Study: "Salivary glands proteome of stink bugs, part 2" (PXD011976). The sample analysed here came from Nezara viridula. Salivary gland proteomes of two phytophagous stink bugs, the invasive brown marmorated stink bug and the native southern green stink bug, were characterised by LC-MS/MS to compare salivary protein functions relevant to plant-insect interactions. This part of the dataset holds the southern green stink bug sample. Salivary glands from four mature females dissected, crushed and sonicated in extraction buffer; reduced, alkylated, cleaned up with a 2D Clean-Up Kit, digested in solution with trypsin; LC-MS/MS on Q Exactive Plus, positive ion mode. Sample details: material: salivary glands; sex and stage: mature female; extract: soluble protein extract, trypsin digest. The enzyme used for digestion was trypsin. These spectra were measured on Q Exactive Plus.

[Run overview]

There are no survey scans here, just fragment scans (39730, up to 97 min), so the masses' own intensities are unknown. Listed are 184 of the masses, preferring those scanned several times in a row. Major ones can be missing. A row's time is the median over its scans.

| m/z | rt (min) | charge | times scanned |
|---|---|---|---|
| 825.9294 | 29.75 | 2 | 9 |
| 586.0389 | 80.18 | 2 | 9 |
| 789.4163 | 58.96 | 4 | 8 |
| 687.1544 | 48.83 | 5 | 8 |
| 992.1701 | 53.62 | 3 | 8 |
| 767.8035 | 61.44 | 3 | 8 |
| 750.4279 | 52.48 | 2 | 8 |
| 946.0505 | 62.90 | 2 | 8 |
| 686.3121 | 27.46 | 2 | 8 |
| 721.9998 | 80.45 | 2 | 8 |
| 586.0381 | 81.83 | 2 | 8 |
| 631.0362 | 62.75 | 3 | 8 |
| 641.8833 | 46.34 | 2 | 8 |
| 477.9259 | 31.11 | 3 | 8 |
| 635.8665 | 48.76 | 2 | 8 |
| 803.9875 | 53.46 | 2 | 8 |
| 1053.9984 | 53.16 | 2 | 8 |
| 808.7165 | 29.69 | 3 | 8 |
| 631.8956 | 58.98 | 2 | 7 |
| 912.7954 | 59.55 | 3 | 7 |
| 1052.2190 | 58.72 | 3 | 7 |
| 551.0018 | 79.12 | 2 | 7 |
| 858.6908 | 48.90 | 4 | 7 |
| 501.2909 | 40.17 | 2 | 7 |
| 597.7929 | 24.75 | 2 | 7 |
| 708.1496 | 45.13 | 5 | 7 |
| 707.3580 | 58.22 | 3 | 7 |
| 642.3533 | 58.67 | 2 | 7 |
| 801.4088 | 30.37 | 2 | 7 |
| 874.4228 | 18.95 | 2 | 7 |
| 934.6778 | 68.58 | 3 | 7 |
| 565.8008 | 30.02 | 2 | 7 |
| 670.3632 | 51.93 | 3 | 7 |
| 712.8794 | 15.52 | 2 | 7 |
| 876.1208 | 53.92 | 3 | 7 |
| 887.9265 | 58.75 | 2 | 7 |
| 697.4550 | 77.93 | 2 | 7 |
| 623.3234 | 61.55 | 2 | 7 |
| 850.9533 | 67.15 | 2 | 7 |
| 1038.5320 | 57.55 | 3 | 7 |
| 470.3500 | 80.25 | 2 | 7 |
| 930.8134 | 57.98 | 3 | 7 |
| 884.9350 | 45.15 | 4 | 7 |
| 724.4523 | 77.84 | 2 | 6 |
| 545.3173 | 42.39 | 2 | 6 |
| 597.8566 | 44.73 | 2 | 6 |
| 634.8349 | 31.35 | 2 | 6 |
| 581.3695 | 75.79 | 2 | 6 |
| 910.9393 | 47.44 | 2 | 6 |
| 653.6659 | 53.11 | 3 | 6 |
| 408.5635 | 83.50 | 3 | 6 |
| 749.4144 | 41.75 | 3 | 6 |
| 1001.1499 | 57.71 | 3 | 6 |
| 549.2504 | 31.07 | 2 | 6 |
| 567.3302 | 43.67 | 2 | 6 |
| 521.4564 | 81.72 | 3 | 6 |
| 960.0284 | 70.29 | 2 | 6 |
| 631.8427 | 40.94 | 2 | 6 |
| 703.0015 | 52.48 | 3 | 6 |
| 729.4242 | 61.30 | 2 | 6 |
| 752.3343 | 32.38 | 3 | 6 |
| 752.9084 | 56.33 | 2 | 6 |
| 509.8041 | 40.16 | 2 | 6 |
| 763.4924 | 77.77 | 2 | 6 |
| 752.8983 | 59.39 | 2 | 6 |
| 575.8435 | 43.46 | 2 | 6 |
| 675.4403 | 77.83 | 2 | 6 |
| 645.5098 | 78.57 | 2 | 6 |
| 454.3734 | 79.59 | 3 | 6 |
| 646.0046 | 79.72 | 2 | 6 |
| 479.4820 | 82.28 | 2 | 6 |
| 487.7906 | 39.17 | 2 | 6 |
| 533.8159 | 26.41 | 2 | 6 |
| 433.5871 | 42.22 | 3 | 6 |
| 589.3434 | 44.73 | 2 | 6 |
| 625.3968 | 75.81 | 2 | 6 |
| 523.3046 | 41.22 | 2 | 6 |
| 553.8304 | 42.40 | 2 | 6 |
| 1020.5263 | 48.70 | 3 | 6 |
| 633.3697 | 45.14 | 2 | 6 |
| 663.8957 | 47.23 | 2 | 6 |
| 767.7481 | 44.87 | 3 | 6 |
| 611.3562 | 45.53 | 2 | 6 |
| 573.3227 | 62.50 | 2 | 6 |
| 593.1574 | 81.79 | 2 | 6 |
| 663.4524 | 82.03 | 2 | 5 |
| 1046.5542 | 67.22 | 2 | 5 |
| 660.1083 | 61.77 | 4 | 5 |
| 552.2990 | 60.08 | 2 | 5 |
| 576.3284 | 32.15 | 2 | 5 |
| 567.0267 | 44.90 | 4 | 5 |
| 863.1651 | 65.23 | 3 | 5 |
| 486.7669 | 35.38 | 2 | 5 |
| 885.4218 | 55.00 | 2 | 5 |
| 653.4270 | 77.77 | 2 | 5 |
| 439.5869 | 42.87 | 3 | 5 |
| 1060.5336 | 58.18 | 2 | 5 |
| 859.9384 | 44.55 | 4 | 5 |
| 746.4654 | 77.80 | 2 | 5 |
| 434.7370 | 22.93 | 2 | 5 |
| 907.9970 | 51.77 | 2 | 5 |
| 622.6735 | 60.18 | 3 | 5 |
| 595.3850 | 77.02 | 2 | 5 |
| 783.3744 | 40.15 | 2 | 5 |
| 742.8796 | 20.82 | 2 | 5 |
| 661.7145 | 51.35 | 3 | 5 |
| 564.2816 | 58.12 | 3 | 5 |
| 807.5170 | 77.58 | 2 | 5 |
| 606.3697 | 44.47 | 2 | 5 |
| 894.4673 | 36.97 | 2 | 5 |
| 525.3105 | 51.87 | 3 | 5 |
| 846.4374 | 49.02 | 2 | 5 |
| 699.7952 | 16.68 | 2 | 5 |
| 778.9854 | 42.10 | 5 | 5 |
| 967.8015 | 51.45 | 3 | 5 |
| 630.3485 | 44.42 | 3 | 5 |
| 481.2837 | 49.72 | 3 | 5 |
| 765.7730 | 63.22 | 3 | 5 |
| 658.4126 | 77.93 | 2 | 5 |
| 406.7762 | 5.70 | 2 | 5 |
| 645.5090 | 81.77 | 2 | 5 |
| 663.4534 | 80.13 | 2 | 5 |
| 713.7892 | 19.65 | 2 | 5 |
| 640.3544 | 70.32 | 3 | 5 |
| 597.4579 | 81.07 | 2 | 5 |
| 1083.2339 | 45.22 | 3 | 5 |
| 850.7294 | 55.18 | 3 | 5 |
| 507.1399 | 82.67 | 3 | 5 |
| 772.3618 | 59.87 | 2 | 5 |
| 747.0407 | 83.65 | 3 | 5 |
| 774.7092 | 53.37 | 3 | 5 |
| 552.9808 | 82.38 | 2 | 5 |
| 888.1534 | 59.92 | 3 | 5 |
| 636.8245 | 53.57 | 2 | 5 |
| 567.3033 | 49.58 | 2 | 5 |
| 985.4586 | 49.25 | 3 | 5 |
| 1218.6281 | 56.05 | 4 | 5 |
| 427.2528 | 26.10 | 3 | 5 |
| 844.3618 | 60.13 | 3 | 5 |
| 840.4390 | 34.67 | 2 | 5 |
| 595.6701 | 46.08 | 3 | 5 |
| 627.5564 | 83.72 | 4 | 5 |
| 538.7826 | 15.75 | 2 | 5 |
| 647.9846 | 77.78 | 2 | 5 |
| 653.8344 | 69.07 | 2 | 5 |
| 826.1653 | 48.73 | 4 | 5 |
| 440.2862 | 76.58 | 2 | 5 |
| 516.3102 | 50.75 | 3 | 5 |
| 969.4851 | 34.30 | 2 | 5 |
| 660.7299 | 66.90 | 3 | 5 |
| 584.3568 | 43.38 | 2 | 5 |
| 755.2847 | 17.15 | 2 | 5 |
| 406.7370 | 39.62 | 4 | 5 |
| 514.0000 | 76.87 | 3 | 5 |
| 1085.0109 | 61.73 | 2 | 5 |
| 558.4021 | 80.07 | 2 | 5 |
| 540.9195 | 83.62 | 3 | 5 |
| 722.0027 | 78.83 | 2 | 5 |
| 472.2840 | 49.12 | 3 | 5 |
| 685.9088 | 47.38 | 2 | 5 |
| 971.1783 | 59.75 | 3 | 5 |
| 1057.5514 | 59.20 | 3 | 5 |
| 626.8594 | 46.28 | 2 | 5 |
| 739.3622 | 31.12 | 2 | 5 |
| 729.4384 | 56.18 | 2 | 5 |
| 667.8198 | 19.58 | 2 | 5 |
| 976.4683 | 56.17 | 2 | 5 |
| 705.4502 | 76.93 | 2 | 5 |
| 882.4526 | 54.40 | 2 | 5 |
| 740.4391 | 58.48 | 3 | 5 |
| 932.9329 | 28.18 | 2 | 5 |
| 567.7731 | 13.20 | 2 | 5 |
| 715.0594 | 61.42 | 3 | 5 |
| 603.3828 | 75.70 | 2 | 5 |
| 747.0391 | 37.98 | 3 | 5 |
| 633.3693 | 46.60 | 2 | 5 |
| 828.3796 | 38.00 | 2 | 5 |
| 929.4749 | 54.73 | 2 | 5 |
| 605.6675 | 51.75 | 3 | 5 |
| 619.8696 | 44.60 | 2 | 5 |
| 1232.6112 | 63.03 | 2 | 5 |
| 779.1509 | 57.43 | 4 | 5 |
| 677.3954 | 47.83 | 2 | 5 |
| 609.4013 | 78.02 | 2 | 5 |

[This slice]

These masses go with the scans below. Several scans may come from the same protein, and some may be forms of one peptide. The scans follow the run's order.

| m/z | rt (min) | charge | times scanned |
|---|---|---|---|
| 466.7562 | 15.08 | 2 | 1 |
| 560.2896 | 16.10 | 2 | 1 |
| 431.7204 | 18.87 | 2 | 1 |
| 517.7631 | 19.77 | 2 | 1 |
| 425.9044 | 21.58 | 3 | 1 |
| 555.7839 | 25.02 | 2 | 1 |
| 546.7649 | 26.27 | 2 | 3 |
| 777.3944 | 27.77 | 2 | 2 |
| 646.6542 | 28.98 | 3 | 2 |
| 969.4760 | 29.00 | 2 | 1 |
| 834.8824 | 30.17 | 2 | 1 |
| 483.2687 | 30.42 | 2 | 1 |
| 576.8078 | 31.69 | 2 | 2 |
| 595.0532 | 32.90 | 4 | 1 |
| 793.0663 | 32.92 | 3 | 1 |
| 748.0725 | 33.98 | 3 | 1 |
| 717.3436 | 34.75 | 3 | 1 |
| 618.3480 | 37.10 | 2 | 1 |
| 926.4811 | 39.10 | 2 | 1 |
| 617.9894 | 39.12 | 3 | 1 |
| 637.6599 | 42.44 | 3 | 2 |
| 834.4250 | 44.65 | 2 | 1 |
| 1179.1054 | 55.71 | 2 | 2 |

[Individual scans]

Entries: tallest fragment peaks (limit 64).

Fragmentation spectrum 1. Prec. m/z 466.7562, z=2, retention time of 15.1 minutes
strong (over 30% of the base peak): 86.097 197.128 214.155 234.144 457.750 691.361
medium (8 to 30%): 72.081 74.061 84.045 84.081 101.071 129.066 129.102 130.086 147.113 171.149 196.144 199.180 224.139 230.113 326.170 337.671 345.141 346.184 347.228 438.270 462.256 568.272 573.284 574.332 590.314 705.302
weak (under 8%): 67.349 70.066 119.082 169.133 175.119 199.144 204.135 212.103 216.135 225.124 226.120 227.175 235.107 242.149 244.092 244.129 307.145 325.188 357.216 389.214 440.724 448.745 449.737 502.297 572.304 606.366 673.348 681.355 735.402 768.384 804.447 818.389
Fragment assignments: 147.11: y1; 234.14: y2; 347.23: y3; 462.26: y4; 590.31: y5; 691.36: y6; 346.18: y6^2; 804.45: y7; 242.15: b2; 129.10: y1-18; 130.09: y1-17; 216.14: y2-18; 572.30: y5-18; 573.28: y5-17; 673.35: y6-18; 337.67: y6-17^2; 224.14: b2-18; 225.12: b2-17; 325.19: b3-18; 326.17: b3-17; 568.27: b5-18; 681.36: b6-18; 768.38: b7-18; 101.07: a1; 214.16: a2; 457.75: parent-18^2; 212.10: internal TQ-18; 230.11: internal TQ; 244.09: internal QD; 345.14: internal TQD; 74.06: immonium T; 84.05: immonium Q-17; 84.08: immonium K-17; 86.10: immonium L/I
Candidate peptides:
1. QITQDLSK: very high
From: K Homology domain-containing protein (NEZAVI_LOCUS5212, A0A9P0H3T1)

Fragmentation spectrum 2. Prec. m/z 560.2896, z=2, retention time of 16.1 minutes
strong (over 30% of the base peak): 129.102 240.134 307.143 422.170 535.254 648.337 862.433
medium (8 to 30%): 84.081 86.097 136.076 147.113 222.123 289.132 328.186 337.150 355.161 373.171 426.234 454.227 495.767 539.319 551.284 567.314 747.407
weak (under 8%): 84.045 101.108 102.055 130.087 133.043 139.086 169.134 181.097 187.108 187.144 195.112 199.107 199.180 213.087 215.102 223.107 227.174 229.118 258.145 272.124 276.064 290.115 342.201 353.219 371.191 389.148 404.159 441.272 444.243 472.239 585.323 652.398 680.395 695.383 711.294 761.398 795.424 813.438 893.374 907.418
Fragment assignments: 147.11: y1; 307.14: y2; 422.17: y3; 535.25: y4; 648.34: y5; 747.41: y6; 862.43: y7; 495.77: y8^2; 258.15: b2; 373.17: b3; 472.24: b4; 585.32: b5; 813.44: b7; 129.10: y1-18; 130.09: y1-17; 289.13: y2-18; 290.12: y2-17; 404.16: y3-18; 240.13: b2-18; 355.16: b3-18; 454.23: b4-18; 567.31: b5-18; 680.40: b6-18; 795.42: b7-18; 102.06: a1; 444.24: a4; 551.28: parent-18^2; 187.11: internal DV-28; 199.18: internal II-28; 215.10: internal DV; 227.17: internal II; 229.12: internal ID; 276.06: internal DC[Carbamidomethyl]; 328.19: internal DVI; 342.20: internal IID; 389.15: internal IDC[Carbamidomethyl]; 441.27: internal DVII; 84.05: immonium E-18; 84.08: immonium K-17; 86.10: immonium L/I; 101.11: immonium K; 133.04: immonium C(cam)
Candidate peptides:
1. EKDVIIDC[Carbamidomethyl]K: very high
From: K Homology domain-containing protein (NEZAVI_LOCUS5212, A0A9P0H3T1)

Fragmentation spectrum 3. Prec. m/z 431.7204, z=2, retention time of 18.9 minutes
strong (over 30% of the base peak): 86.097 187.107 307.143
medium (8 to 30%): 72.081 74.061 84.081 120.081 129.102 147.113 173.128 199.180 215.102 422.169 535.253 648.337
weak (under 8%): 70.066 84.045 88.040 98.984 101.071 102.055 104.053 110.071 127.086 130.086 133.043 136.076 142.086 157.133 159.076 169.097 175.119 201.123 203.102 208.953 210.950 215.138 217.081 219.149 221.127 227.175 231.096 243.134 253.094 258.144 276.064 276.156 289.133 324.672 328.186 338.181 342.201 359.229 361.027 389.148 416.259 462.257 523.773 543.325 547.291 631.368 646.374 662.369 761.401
Compared with scan 2, the neutral mass is about 257.14 Da lighter. Shared peaks include scan 2's y1, y2, y3, y4 and y5. Moved by the same mass: that scan's b4 to 215.10 (b2 here), b5 to 328.19 (b3 here).
Fragment assignments: 147.11: y1; 307.14: y2; 422.17: y3; 535.25: y4; 648.34: y5; 324.67: y5^2; 215.10: b2; 328.19: b3; 129.10: y1-18; 130.09: y1-17; 289.13: y2-18; 88.04: a1; 187.11: a2; 199.18: internal II-28; 227.18: internal II; 276.06: internal DC[Carbamidomethyl]; 342.20: internal IID; 389.15: internal IDC[Carbamidomethyl]; 72.08: immonium V; 84.08: immonium K-17; 86.10: immonium L/I; 133.04: immonium C(cam)
Candidate peptides:
1. DVIIDC[Carbamidomethyl]K: very high
From: K Homology domain-containing protein (NEZAVI_LOCUS5212, A0A9P0H3T1)

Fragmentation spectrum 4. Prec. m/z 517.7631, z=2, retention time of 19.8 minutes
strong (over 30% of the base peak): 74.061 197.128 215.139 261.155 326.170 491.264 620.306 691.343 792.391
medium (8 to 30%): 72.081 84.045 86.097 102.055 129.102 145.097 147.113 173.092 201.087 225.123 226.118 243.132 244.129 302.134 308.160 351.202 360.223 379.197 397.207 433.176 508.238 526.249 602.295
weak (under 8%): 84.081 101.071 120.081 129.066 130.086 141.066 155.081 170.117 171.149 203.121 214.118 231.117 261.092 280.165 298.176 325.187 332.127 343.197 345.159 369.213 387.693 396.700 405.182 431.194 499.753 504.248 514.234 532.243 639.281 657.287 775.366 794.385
Fragment assignments: 147.11: y1; 261.16: y2; 360.22: y3; 491.26: y4; 620.31: y5; 691.34: y6; 792.39: y7; 396.70: y7^2; 243.13: b2; 129.10: y1-18; 130.09: y1-17; 244.13: y2-17; 343.20: y3-17; 602.30: y5-18; 775.37: y7-17; 387.69: y7-18^2; 225.12: b2-18; 326.17: b3-18; 397.21: b4-18; 526.25: b5-18; 657.29: b6-18; 102.06: a1; 215.14: a2; 145.10: internal TA-28; 155.08: internal TA-18; 173.09: internal TA; 201.09: internal AE; 203.12: internal MV-28; 214.12: internal VN; 231.12: internal MV; 261.09: internal EM; 302.13: internal TAE; 332.13: internal AEM; 345.16: internal MVN; 431.19: internal AEMV; 433.18: internal TAEM; 72.08: immonium V; 74.06: immonium T; 84.05: immonium E-18; 84.08: immonium K-17; 86.10: immonium L/I
Candidate peptides:
1. ELTAEMVNK: very high
From: K Homology domain-containing protein (NEZAVI_LOCUS5212, A0A9P0H3T1)

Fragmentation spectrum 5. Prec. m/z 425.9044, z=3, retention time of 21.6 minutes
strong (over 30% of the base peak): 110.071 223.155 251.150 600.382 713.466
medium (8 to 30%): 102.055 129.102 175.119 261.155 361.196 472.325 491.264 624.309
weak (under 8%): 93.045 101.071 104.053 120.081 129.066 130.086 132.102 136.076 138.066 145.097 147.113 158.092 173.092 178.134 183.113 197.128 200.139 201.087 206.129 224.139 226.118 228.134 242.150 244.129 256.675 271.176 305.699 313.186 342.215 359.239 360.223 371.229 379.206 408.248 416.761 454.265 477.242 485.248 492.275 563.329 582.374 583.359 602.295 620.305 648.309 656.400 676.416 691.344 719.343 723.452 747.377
Against scan 4, the neutral mass is about 241.18 Da heavier. Recurring here: scan 4's y1, y2, y3, y4, y5 and y6.
Fragment assignments: 147.11: y1; 261.16: y2; 360.22: y3; 491.26: y4; 620.31: y5; 691.34: y6; 371.23: b3; 656.40: b6; 129.10: y1-18; 130.09: y1-17; 244.13: y2-17; 342.22: y3-18; 602.30: y5-18; 102.06: immonium E; 104.05: immonium M
Candidate peptides:
1. LKELTAEMVNK: high
From: K Homology domain-containing protein (NEZAVI_LOCUS5212, A0A9P0H3T1)

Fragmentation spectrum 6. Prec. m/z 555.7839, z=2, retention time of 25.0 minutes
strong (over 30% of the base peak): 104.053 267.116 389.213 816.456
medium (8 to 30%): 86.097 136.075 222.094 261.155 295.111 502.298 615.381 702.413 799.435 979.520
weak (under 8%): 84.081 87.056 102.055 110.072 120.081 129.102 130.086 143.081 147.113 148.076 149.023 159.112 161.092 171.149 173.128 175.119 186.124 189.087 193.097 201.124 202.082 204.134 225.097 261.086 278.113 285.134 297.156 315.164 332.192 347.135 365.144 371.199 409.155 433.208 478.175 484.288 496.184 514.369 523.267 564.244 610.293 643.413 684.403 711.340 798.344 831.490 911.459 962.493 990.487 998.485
Fragment assignments: 147.11: y1; 204.13: y2; 261.16: y3; 332.19: y4; 389.21: y5; 502.30: y6; 615.38: y7; 702.41: y8; 816.46: y9; 979.52: y10; 295.11: b2; 409.16: b3; 496.18: b4; 129.10: y1-18; 130.09: y1-17; 186.12: y2-18; 315.16: y4-17; 684.40: y8-18; 799.44: y9-17; 962.49: y10-17; 478.18: b4-18; 267.12: a2; 173.13: internal SL-28; 201.12: internal SL; 202.08: internal NS; 278.11: internal YN; 347.14: internal YNS-18; 365.14: internal YNS; 84.08: immonium K-17; 86.10: immonium L/I; 87.06: immonium N; 104.05: immonium M; 136.08: immonium Y
Candidate peptides:
1. MYNSLIGAGGK: very high
From: K Homology domain-containing protein (NEZAVI_LOCUS5212, A0A9P0H3T1)

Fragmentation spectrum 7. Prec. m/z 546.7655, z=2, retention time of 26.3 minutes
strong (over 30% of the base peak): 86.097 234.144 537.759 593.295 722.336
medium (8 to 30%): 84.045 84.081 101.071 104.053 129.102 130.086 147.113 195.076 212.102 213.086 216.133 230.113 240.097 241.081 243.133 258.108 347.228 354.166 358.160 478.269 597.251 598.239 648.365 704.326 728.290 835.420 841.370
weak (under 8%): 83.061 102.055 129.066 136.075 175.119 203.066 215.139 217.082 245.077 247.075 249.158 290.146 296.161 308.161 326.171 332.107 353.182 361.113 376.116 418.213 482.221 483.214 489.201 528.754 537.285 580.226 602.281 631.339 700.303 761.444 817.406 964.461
Fragment assignments: 147.11: y1; 234.14: y2; 347.23: y3; 478.27: y4; 593.30: y5; 722.34: y6; 835.42: y7; 418.21: y7^2; 964.46: y8; 258.11: b2; 129.10: y1-18; 130.09: y1-17; 216.13: y2-18; 704.33: y6-18; 817.41: y7-18; 240.10: b2-18; 241.08: b2-17; 353.18: b3-18; 354.17: b3-17; 482.22: b4-18; 597.25: b5-18; 598.24: b5-17; 728.29: b6-18; 841.37: b7-18; 101.07: a1; 230.11: a2; 537.76: parent-18^2; 215.14: internal EL-28; 217.08: internal ED-28; 243.13: internal EL; 245.08: internal ED; 247.08: internal DM; 358.16: internal LED; 376.12: internal EDM; 489.20: internal LEDM; 84.05: immonium E-18; 84.08: immonium K-17; 86.10: immonium L/I; 102.06: immonium E; 104.05: immonium M
Candidate peptides:
1. QELEDMISK: very high
From: K Homology domain-containing protein (NEZAVI_LOCUS5212, A0A9P0H3T1)

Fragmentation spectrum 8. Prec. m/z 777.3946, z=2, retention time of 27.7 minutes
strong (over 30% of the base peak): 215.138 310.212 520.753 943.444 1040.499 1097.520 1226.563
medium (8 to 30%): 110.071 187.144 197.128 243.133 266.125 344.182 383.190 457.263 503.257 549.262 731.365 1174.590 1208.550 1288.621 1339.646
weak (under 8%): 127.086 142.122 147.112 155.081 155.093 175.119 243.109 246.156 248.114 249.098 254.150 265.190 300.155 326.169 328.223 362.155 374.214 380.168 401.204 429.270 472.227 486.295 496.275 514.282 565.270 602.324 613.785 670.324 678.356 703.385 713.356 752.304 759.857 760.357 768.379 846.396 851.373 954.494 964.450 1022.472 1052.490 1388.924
Fragment assignments: 175.12: y1; 246.16: y2; 374.21: y3; 503.26: y4; 602.32: y5; 731.37: y6; 846.40: y7; 943.44: y8; 472.23: y8^2; 1040.50: y9; 520.75: y9^2; 1097.52: y10; 549.26: y10^2; 1226.56: y11; 613.79: y11^2; 1339.65: y12; 670.32: y12^2; 215.14: b2; 328.22: b3; 457.26: b4; 514.28: b5; 713.36: y6-18; 1208.55: y11-18; 197.13: b2-18; 310.21: b3-18; 496.28: b5-18; 187.14: a2; 429.27: a4; 486.30: a5; 127.09: internal GP-28; 155.08: internal GP; 243.13: internal IE; 300.16: internal IEG; 326.17: internal TIE-18; 344.18: internal TIE; 401.20: internal TIEG
Candidate peptides:
1. ITIEGPPDEVEQAR: very high
From: K Homology domain-containing protein (NEZAVI_LOCUS5212, A0A9P0H3T1)

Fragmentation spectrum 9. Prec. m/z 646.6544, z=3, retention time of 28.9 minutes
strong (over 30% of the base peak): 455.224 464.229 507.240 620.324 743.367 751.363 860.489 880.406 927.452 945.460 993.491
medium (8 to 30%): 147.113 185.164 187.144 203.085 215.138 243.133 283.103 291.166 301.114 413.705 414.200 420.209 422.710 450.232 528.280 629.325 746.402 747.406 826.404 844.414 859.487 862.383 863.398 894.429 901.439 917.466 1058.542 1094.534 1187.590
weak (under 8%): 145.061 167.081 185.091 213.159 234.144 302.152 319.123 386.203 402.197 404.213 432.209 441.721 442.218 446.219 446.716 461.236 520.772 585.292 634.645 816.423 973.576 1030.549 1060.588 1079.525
Fragment assignments: 147.11: y1; 234.14: y2; 291.17: y3; 420.21: y4; 507.24: y5; 620.32: y6; 751.36: y7; 880.41: y8; 993.49: y9; 1094.53: y10; 528.28: b4; 629.33: b5; 743.37: b6; 844.41: b7; 422.71: b7^2; 945.46: b8; 1058.54: b9; 1187.59: b10; 402.20: y4-18; 302.15: y6-17^2; 826.40: b7-18; 413.71: b7-18^2; 414.20: b7-17^2; 927.45: b8-18; 464.23: b8-18^2; 520.77: b9-18^2; 585.29: b10-18^2; 816.42: a7; 917.47: a8; 1030.55: a9; 145.06: internal GS; 187.14: internal TI-28; 215.14: internal TI; 243.13: internal IE
Candidate peptides:
1. LREETNTTIEMLSEGSK: very high
From: K Homology domain-containing protein (NEZAVI_LOCUS5212, A0A9P0H3T1)

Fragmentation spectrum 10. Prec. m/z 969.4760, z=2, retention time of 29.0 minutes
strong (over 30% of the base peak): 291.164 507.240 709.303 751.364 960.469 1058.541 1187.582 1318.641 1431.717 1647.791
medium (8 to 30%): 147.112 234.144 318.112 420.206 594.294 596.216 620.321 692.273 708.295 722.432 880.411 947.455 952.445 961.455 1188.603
Same neutral mass as scan 9, at another charge and at about the same time. Recurring here: scan 9's y1, y2, y3, y4, y5, y6, y7 and y8.
Fragment assignments: 147.11: y1; 234.14: y2; 291.16: y3; 420.21: y4; 507.24: y5; 620.32: y6; 751.36: y7; 880.41: y8; 1058.54: b9; 1187.58: b10; 594.29: b10^2; 1318.64: b11; 1431.72: b12; 1647.79: b14; 960.47: parent-18^2
Candidate peptides:
1. LREETNTTIEMLSEGSK: very high
From: K Homology domain-containing protein (NEZAVI_LOCUS5212, A0A9P0H3T1)

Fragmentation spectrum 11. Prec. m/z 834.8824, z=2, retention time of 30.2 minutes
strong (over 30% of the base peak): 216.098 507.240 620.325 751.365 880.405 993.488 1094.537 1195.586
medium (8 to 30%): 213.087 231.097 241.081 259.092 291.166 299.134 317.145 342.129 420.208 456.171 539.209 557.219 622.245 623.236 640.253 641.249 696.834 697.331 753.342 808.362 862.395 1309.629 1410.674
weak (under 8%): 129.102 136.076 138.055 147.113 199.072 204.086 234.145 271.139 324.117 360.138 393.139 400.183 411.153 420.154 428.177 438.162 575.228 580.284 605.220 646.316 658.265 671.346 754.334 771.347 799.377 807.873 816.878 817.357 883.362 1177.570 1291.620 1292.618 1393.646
Relative to scan 10, the neutral mass is about 269.19 Da lighter. Shared peaks include scan 10's y1, y2, y3, y4, y5, y6, y7 and y8.
Fragment assignments: 147.11: y1; 234.15: y2; 291.17: y3; 420.21: y4; 507.24: y5; 620.33: y6; 751.37: y7; 880.41: y8; 993.49: y9; 1094.54: y10; 1195.59: y11; 1309.63: y12; 1410.67: y13; 259.09: b2; 360.14: b3; 575.23: b5; 129.10: y1-18; 862.40: y8-18; 1177.57: y11-18; 1291.62: y12-18; 646.32: y12-18^2; 1393.65: y13-17; 696.83: y13-18^2; 697.33: y13-17^2; 241.08: b2-18; 342.13: b3-18; 456.17: b4-18; 557.22: b5-18; 658.27: b6-18; 771.35: b7-18; 231.10: a2; 216.10: internal TN; 299.13: internal TNT-18; 317.15: internal TNT; 1292.62: y12-18 13C
Candidate peptides:
1. EETNTTIEMLSEGSK: very high
From: K Homology domain-containing protein (NEZAVI_LOCUS5212, A0A9P0H3T1)

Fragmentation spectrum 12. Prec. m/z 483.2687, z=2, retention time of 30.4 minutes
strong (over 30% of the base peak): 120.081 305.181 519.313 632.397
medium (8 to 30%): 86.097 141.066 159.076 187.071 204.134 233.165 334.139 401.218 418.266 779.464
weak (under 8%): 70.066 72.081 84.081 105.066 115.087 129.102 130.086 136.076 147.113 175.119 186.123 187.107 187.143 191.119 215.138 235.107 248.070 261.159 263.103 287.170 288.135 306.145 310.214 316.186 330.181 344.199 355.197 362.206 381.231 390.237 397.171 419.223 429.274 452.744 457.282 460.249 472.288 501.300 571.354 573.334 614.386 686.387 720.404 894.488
Fragment assignments: 147.11: y1; 204.13: y2; 305.18: y3; 418.27: y4; 519.31: y5; 632.40: y6; 779.46: y7; 390.24: y7^2; 894.49: y8; 187.07: b2; 334.14: b3; 129.10: y1-18; 130.09: y1-17; 186.12: y2-18; 187.11: y2-17; 287.17: y3-18; 501.30: y5-18; 614.39: y6-18; 381.23: y7-18^2; 159.08: a2; 306.15: a3; 187.14: internal IT-28; 215.14: internal IT; 233.17: internal FI-28; 235.11: internal DF-28; 261.16: internal FI; 263.10: internal DF; 316.19: internal TIT; 344.20: internal FIT-18; 362.21: internal FIT; 429.27: internal ITIT; 84.08: immonium K-17; 86.10: immonium L/I; 120.08: immonium F
Candidate peptides:
1. ADFITITGK: very high
From: K Homology domain-containing protein (NEZAVI_LOCUS5212, A0A9P0H3T1)

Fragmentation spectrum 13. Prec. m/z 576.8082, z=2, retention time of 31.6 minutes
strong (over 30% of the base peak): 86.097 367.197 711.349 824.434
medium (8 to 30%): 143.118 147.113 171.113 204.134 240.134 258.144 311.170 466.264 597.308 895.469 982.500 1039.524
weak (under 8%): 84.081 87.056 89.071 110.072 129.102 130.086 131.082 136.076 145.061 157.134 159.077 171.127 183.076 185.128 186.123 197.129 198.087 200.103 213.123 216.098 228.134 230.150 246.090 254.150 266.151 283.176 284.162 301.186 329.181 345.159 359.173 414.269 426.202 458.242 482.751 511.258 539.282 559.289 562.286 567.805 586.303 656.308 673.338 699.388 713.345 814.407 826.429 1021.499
Fragment assignments: 147.11: y1; 204.13: y2; 367.20: y3; 466.26: y4; 597.31: y5; 711.35: y6; 824.43: y7; 895.47: y8; 982.50: y9; 1039.52: y10; 171.11: b2; 258.14: b3; 329.18: b4; 129.10: y1-18; 130.09: y1-17; 186.12: y2-18; 482.75: y9-18^2; 511.26: y10-18^2; 240.13: b3-18; 311.17: b4-18; 539.28: b6-17; 143.12: a2; 230.15: a3; 301.19: a4; 567.81: parent-18^2; 131.08: internal SA-28; 145.06: internal GS; 157.13: internal AL-28; 159.08: internal SA; 185.13: internal AL; 198.09: internal GSA-18; 216.10: internal GSA; 228.13: internal LN; 246.09: internal NM; 345.16: internal NMV; 359.17: internal LNM; 458.24: internal LNMV; 84.08: immonium K-17; 86.10: immonium L/I; 87.06: immonium N; 136.08: immonium Y
Candidate peptides:
1. LGSALNMVYGK: very high
From: K Homology domain-containing protein (NEZAVI_LOCUS5212, A0A9P0H3T1)

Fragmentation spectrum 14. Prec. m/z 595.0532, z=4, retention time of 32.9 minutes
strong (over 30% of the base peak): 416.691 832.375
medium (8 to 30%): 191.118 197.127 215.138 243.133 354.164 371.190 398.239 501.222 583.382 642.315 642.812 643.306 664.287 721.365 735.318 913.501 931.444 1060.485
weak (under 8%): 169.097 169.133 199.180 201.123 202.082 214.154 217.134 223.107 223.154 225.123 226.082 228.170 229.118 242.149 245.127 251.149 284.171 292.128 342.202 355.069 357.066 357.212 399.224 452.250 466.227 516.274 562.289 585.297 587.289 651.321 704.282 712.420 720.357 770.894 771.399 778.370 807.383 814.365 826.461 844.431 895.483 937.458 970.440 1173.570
Fragment assignments: 284.17: y2; 501.22: y4; 664.29: y5; 735.32: y6; 832.38: y7; 416.69: y7^2; 931.44: y8; 466.23: y8^2; 1060.49: y9; 354.16: y9^3; 1173.57: y10; 587.29: y10^2; 651.32: y11^2; 228.17: b2; 357.21: b3; 583.38: b5; 712.42: b6; 826.46: b7; 913.50: b8; 642.32: y11-18^2; 642.81: y11-17^2; 895.48: b8-18; 169.10: internal PA; 169.13: internal VP-28; 197.13: internal VP; 201.12: internal EV-28; 202.08: internal NS; 214.15: internal QL-28; 215.14: internal EI-28; 225.12: internal EI-18; 229.12: internal EV; 242.15: internal QL; 243.13: internal EI; 292.13: internal YQ; 342.20: internal LEV; 371.19: internal QLE
Candidate peptides:
1. VKEIIENSYQLEVPAYGC[Carbamidomethyl]HK: very high
From: K Homology domain-containing protein (NEZAVI_LOCUS5212, A0A9P0H3T1)

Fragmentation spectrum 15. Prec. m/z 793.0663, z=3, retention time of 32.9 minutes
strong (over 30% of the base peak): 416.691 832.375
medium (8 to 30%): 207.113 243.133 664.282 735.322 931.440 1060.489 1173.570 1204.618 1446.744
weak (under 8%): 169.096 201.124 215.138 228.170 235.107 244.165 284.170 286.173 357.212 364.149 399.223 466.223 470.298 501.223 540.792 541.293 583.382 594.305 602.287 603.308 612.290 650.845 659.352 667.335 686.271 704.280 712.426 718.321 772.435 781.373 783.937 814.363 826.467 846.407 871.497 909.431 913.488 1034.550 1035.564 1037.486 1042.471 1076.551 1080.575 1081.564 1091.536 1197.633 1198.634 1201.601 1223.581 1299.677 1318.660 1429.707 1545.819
The same neutral mass as scan 14, in a different charge state and at about the same time. The peaks in common include scan 14's y5, y6, y7, y7^2, y8, y8^2, y9 and y10.
Fragment assignments: 284.17: y2; 501.22: y4; 664.28: y5; 735.32: y6; 832.38: y7; 416.69: y7^2; 931.44: y8; 466.22: y8^2; 1060.49: y9; 1173.57: y10; 228.17: b2; 357.21: b3; 470.30: b4; 583.38: b5; 712.43: b6; 826.47: b7; 913.49: b8; 1076.55: b9; 1204.62: b10; 659.35: b11^2; 1446.74: b12; 1545.82: b13; 1042.47: y9-18; 594.31: b10-17^2; 1299.68: b11-18; 650.85: b11-17^2; 1429.71: b12-17; 169.10: internal PA; 207.11: internal AY-28; 215.14: internal EI-28; 235.11: internal AY; 243.13: internal EI; 686.27: internal PAYGC[Carbamidomethyl]H
Candidate peptides:
1. VKEIIENSYQLEVPAYGC[Carbamidomethyl]HK: very high
From: K Homology domain-containing protein (NEZAVI_LOCUS5212, A0A9P0H3T1)

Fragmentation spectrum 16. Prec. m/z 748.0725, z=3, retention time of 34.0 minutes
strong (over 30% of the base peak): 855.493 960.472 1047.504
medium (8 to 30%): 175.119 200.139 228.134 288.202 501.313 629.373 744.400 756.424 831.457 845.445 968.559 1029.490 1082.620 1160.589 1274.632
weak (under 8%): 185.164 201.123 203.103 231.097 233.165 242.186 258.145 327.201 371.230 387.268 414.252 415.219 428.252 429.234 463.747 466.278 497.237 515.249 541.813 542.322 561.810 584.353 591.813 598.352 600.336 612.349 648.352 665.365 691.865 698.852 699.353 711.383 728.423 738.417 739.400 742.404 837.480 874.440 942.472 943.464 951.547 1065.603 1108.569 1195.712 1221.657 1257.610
Fragment assignments: 175.12: y1; 288.20: y2; 387.27: y3; 501.31: y4; 629.37: y5; 744.40: y6; 845.45: y7; 960.47: y8; 1047.50: y9; 1160.59: y10; 1274.63: y11; 242.19: b2; 371.23: b3; 600.34: b5; 756.42: b7; 855.49: b8; 428.25: b8^2; 1082.62: b10; 541.81: b10^2; 1195.71: b11; 598.35: b11^2; 612.35: y5-17; 942.47: y8-18; 1029.49: y9-18; 515.25: y9-18^2; 1257.61: y11-17; 738.42: b7-18; 739.40: b7-17; 837.48: b8-18; 951.55: b9-17; 1065.60: b10-17; 742.40: parent-17^3; 200.14: internal IN-28; 201.12: internal IS; 228.13: internal IN; 258.15: internal KE; 327.20: internal VIN
Candidate peptides:
1. LKEQTGVVINISDTDQNVIR: very high
From: K Homology domain-containing protein (NEZAVI_LOCUS5212, A0A9P0H3T1)

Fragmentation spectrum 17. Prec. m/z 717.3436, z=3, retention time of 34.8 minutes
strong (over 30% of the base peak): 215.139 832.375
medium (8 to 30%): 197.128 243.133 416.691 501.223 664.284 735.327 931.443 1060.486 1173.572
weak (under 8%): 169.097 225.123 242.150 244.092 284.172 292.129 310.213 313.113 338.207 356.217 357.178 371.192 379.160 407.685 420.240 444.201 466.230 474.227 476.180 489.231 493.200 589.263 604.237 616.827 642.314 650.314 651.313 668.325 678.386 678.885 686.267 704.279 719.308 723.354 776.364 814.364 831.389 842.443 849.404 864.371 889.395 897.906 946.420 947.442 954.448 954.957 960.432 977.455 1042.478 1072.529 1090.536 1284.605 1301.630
Against scan 15, this peptide measures about 227.17 Da lighter. Shared peaks include scan 15's y5, y6, y7, y7^2, y8, y8^2, y9 and y10. Shifted by that mass: that scan's b4 to 243.13 (b2 here), b5 to 356.22 (b3 here), b10 to 977.46 (b8 here).
Fragment assignments: 284.17: y2; 444.20: y3; 501.22: y4; 664.28: y5; 735.33: y6; 832.38: y7; 416.69: y7^2; 931.44: y8; 466.23: y8^2; 1060.49: y9; 1173.57: y10; 1301.63: y11; 651.31: y11^2; 776.36: y13^2; 897.91: y15^2; 954.45: y16^2; 243.13: b2; 356.22: b3; 849.40: b7; 977.46: b8; 1090.54: b9; 1042.48: y9-18; 1284.61: y11-17; 642.31: y11-18^2; 889.40: y15-17^2; 225.12: b2-18; 338.21: b3-18; 668.33: b6-18; 831.39: b7-18; 960.43: b8-17; 1072.53: b9-18; 215.14: a2; 169.10: internal PA; 197.13: internal VP; 242.15: internal QL; 244.09: internal EN; 292.13: internal YQ; 357.18: internal IEN; 371.19: internal QLE; 379.16: internal SYQ; 493.20: internal NSYQ; 686.27: internal PAYGC[Carbamidomethyl]H; 954.96: y16^2 13C
Candidate peptides:
1. EIIENSYQLEVPAYGC[Carbamidomethyl]HK: very high
From: K Homology domain-containing protein (NEZAVI_LOCUS5212, A0A9P0H3T1)

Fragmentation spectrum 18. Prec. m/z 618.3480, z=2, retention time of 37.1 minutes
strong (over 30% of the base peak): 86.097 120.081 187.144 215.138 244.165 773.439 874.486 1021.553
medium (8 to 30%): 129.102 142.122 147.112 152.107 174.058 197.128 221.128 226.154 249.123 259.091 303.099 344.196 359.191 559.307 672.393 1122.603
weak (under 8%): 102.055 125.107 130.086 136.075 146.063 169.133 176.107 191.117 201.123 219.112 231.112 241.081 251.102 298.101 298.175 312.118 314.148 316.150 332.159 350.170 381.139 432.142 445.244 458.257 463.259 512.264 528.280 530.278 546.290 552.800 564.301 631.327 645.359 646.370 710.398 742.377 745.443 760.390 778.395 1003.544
Fragment assignments: 147.11: y1; 244.17: y2; 359.19: y3; 458.26: y4; 559.31: y5; 672.39: y6; 773.44: y7; 874.49: y8; 1021.55: y9; 1122.60: y10; 215.14: b2; 564.30: b5; 129.10: y1-18; 130.09: y1-17; 226.15: y2-18; 1003.54: y9-18; 552.80: y10-18^2; 197.13: b2-18; 344.20: b3-18; 445.24: b4-18; 546.29: b5-18; 187.14: a2; 201.12: internal TV; 221.13: internal TF-28; 231.11: internal TF-18; 249.12: internal TF; 316.15: internal TVD; 332.16: internal TFT-18; 350.17: internal TFT; 86.10: immonium L/I; 120.08: immonium F
Candidate peptides:
1. LTFTTLTVDPK: very high
From: K Homology domain-containing protein (NEZAVI_LOCUS5212, A0A9P0H3T1)

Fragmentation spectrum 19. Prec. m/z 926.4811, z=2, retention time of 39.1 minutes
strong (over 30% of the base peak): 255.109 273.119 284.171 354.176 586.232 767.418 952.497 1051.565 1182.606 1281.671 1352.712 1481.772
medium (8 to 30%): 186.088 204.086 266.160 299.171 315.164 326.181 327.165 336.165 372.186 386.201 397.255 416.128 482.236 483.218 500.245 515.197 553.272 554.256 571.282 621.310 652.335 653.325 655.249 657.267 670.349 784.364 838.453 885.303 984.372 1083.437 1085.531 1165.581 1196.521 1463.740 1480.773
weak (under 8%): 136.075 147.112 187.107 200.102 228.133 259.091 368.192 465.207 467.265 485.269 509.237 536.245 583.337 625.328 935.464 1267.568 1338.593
Fragment assignments: 147.11: y1; 284.17: y2; 397.26: y3; 583.34: y4; 767.42: y6; 838.45: y7; 952.50: y8; 1051.57: y9; 1281.67: y11; 1352.71: y12; 1480.77: y13; 186.09: b2; 273.12: b3; 372.19: b4; 500.25: b5; 571.28: b6; 670.35: b7; 1085.53: b11; 266.16: y2-18; 935.46: y8-17; 1463.74: y13-17; 255.11: b3-18; 354.18: b4-18; 482.24: b5-18; 483.22: b5-17; 553.27: b6-18; 554.26: b6-17; 652.34: b7-18; 653.33: b7-17; 784.36: b8-17; 187.11: internal SV; 200.10: internal QA; 228.13: internal VQ; 299.17: internal VQA; 315.16: internal SVQ; 386.20: internal SVQA; 621.31: internal PSWIH; 1481.77: y13 13C
Candidate peptides:
1. ANSVQAVMVNAPSWIHK: very high
From: K Homology domain-containing protein (NEZAVI_LOCUS5212, A0A9P0H3T1)

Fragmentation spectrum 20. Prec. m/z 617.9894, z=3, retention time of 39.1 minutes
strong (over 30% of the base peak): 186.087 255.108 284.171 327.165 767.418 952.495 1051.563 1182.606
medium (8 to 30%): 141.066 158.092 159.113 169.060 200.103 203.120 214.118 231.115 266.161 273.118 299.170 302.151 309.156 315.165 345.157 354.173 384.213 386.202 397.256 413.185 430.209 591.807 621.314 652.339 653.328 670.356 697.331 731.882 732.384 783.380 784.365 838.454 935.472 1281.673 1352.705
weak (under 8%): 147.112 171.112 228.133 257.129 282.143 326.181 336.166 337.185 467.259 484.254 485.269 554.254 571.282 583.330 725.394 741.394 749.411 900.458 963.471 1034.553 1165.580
The same neutral mass as scan 19, in a different charge state and at about the same time. The peaks in common include that scan's y3, y4, y6, y7, y8, y9, y11 and y12.
Fragment assignments: 147.11: y1; 284.17: y2; 397.26: y3; 583.33: y4; 767.42: y6; 384.21: y6^2; 838.45: y7; 952.50: y8; 1051.56: y9; 591.81: y10^2; 1281.67: y11; 1352.71: y12; 186.09: b2; 273.12: b3; 571.28: b6; 670.36: b7; 900.46: b9; 266.16: y2-18; 749.41: y6-18; 935.47: y8-17; 731.88: y13-18^2; 169.06: b2-17; 255.11: b3-18; 354.17: b4-18; 554.25: b6-17; 652.34: b7-18; 653.33: b7-17; 783.38: b8-18; 784.37: b8-17; 158.09: a2; 171.11: internal AV; 200.10: internal QA; 203.12: internal VM-28; 214.12: internal VN; 228.13: internal VQ; 231.12: internal VM; 299.17: internal VQA; 302.15: internal AVM; 315.17: internal SVQ; 345.16: internal MVN; 386.20: internal SVQA; 430.21: internal QAVM; 484.25: internal PSWI; 621.31: internal PSWIH; 732.38: y13-18^2 13C
Candidate peptides:
1. ANSVQAVMVNAPSWIHK: very high
From: K Homology domain-containing protein (NEZAVI_LOCUS5212, A0A9P0H3T1)

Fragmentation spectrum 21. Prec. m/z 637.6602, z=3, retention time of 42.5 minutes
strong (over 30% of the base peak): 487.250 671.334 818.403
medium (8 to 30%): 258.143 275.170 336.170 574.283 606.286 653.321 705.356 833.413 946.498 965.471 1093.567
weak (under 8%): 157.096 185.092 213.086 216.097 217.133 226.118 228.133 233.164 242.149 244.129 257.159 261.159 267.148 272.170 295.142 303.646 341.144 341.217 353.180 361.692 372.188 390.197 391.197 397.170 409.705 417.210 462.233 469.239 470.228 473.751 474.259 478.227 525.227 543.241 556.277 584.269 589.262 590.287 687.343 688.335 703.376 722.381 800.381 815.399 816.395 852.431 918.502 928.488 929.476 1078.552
Fragment assignments: 275.17: y2; 390.20: y3; 487.25: y4; 574.28: y5; 671.33: y6; 336.17: y6^2; 818.40: y7; 409.71: y7^2; 965.47: y8; 1078.55: y9; 244.13: b2; 391.20: b3; 478.23: b4; 606.29: b5; 303.65: b5^2; 705.36: b6; 353.18: b6^2; 833.41: b7; 417.21: b7^2; 946.50: b8; 473.75: b8^2; 1093.57: b9; 257.16: y2-18; 258.14: y2-17; 372.19: y3-18; 469.24: y4-18; 470.23: y4-17; 653.32: y6-18; 226.12: b2-18; 589.26: b5-17; 687.34: b6-18; 688.34: b6-17; 815.40: b7-18; 928.49: b8-18; 929.48: b8-17; 918.50: a8; 157.10: internal PS-28; 185.09: internal PS; 213.09: internal PD; 216.10: internal SQ; 228.13: internal QV; 233.16: internal IF-28; 242.15: internal QI; 261.16: internal IF; 267.15: internal FF-28; 295.14: internal FF; 341.14: internal PDQ; 341.22: internal VQI; 397.17: internal PSPD; 462.23: internal FSQV; 525.23: internal PSPDQ
Candidate peptides:
1. DKFSQVQIFFPSPDQK: very high
From: K Homology domain-containing protein (NEZAVI_LOCUS5212, A0A9P0H3T1)

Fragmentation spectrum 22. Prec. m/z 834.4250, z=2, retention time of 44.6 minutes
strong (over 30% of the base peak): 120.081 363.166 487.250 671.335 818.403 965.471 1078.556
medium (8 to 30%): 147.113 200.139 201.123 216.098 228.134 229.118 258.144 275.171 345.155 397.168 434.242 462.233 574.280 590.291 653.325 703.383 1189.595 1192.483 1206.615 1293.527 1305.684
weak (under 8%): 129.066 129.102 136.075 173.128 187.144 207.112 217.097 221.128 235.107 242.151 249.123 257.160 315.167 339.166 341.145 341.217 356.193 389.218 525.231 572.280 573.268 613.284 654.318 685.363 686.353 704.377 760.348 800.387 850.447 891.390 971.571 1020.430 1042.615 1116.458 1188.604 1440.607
Relative to scan 21, the neutral mass is about 243.12 Da lighter. The peaks in common include that scan's y2, y4, y5, y6, y7, y8 and y9. Shifted by that mass: scan 21's b4 to 235.11 (b2 here), b5 to 363.17 (b3 here), b6 to 462.23 (b4 here), b7 to 590.29 (b5 here), b8 to 703.38 (b6 here).
Fragment assignments: 147.11: y1; 275.17: y2; 487.25: y4; 574.28: y5; 671.34: y6; 818.40: y7; 965.47: y8; 1078.56: y9; 1206.62: y10; 1305.68: y11; 235.11: b2; 363.17: b3; 462.23: b4; 590.29: b5; 703.38: b6; 850.45: b7; 129.10: y1-18; 257.16: y2-18; 258.14: y2-17; 653.33: y6-18; 800.39: y7-18; 1188.60: y10-18; 1189.60: y10-17; 217.10: b2-18; 345.16: b3-18; 572.28: b5-18; 573.27: b5-17; 685.36: b6-18; 686.35: b6-17; 207.11: a2; 434.24: a4; 200.14: internal QV-28; 216.10: internal SQ; 228.13: internal QV; 242.15: internal QI; 315.17: internal SQV; 341.15: internal PDQ; 341.22: internal VQI; 356.19: internal QVQ; 389.22: internal QIF; 397.17: internal PSPD; 525.23: internal PSPDQ; 120.08: immonium F
Candidate peptides:
1. FSQVQIFFPSPDQK: very high
From: K Homology domain-containing protein (NEZAVI_LOCUS5212, A0A9P0H3T1)
Another precursor seems to contribute: DIFTGDEMFSDTYK/2 at m/z 834.86, with 229.12: b2; 613.28: y5; 760.35: y6; 891.39: y7; 1020.43: y8; 1192.48: y10; 1293.53: y11

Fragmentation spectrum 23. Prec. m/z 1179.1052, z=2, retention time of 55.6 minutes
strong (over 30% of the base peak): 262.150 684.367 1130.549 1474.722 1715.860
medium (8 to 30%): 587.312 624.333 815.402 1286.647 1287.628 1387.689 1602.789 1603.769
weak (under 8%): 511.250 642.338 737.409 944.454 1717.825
Fragment assignments: 262.15: y2; 587.31: y5; 684.37: y6; 815.40: y7; 944.45: y8; 1130.55: y10; 1286.65: y12; 1387.69: y13; 1474.72: y14; 1602.79: y15; 1715.86: y16; 642.34: b7; 511.25: b6-18; 624.33: b7-18; 737.41: b8-18
Candidate peptides:
1. GTGIAEILQSTGVSVEMPPLDSR: very high
From: K Homology domain-containing protein (NEZAVI_LOCUS5212, A0A9P0H3T1)

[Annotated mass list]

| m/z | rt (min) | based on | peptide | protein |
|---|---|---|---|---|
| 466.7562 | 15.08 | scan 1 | QITQDLSK | K Homology domain-containing protein (A0A9P0H3T1) |
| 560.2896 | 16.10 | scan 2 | EKDVIIDC[Carbamidomethyl]K | K Homology domain-containing protein (A0A9P0H3T1) |
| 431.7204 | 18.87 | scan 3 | DVIIDC[Carbamidomethyl]K | K Homology domain-containing protein (A0A9P0H3T1) |
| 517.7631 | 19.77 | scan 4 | ELTAEMVNK | K Homology domain-containing protein (A0A9P0H3T1) |
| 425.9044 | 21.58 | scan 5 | LKELTAEMVNK | K Homology domain-containing protein (A0A9P0H3T1) |
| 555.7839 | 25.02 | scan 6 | MYNSLIGAGGK | K Homology domain-containing protein (A0A9P0H3T1) |
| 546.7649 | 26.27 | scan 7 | QELEDMISK | K Homology domain-containing protein (A0A9P0H3T1) |
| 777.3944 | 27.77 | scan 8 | ITIEGPPDEVEQAR | K Homology domain-containing protein (A0A9P0H3T1) |
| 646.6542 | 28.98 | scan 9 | LREETNTTIEMLSEGSK | K Homology domain-containing protein (A0A9P0H3T1) |
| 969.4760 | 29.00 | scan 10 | LREETNTTIEMLSEGSK | K Homology domain-containing protein (A0A9P0H3T1) |
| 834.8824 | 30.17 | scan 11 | EETNTTIEMLSEGSK | K Homology domain-containing protein (A0A9P0H3T1) |
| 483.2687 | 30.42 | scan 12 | ADFITITGK | K Homology domain-containing protein (A0A9P0H3T1) |
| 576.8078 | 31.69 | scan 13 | LGSALNMVYGK | K Homology domain-containing protein (A0A9P0H3T1) |
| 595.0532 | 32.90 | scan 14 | VKEIIENSYQLEVPAYGC[Carbamidomethyl]HK | K Homology domain-containing protein (A0A9P0H3T1) |
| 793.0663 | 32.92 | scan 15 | VKEIIENSYQLEVPAYGC[Carbamidomethyl]HK | K Homology domain-containing protein (A0A9P0H3T1) |
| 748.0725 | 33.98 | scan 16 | LKEQTGVVINISDTDQNVIR | K Homology domain-containing protein (A0A9P0H3T1) |
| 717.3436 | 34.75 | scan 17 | EIIENSYQLEVPAYGC[Carbamidomethyl]HK | K Homology domain-containing protein (A0A9P0H3T1) |
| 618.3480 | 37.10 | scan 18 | LTFTTLTVDPK | K Homology domain-containing protein (A0A9P0H3T1) |
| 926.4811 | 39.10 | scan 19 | ANSVQAVMVNAPSWIHK | K Homology domain-containing protein (A0A9P0H3T1) |
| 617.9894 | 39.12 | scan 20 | ANSVQAVMVNAPSWIHK | K Homology domain-containing protein (A0A9P0H3T1) |
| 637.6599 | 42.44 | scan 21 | DKFSQVQIFFPSPDQK | K Homology domain-containing protein (A0A9P0H3T1) |
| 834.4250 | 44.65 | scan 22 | FSQVQIFFPSPDQK | K Homology domain-containing protein (A0A9P0H3T1) |
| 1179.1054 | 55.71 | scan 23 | GTGIAEILQSTGVSVEMPPLDSR | K Homology domain-containing protein (A0A9P0H3T1) |

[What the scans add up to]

- Scans 1, 2, 3, 4, 5, 6, 7, 8, 9, 10, 11, 12, 13, 14, 15, 16, 17, 18, 19, 20, 21, 22 and 23: 20 peptides of K Homology domain-containing protein (NEZAVI_LOCUS5212, A0A9P0H3T1). These scans cover residues 288-310, 323-350, 362-369, 381-394, 397-418, 434-453, 466-474, 480-488, 506-521, 545-564, 577-602 and 634-644 of its 1236 residues.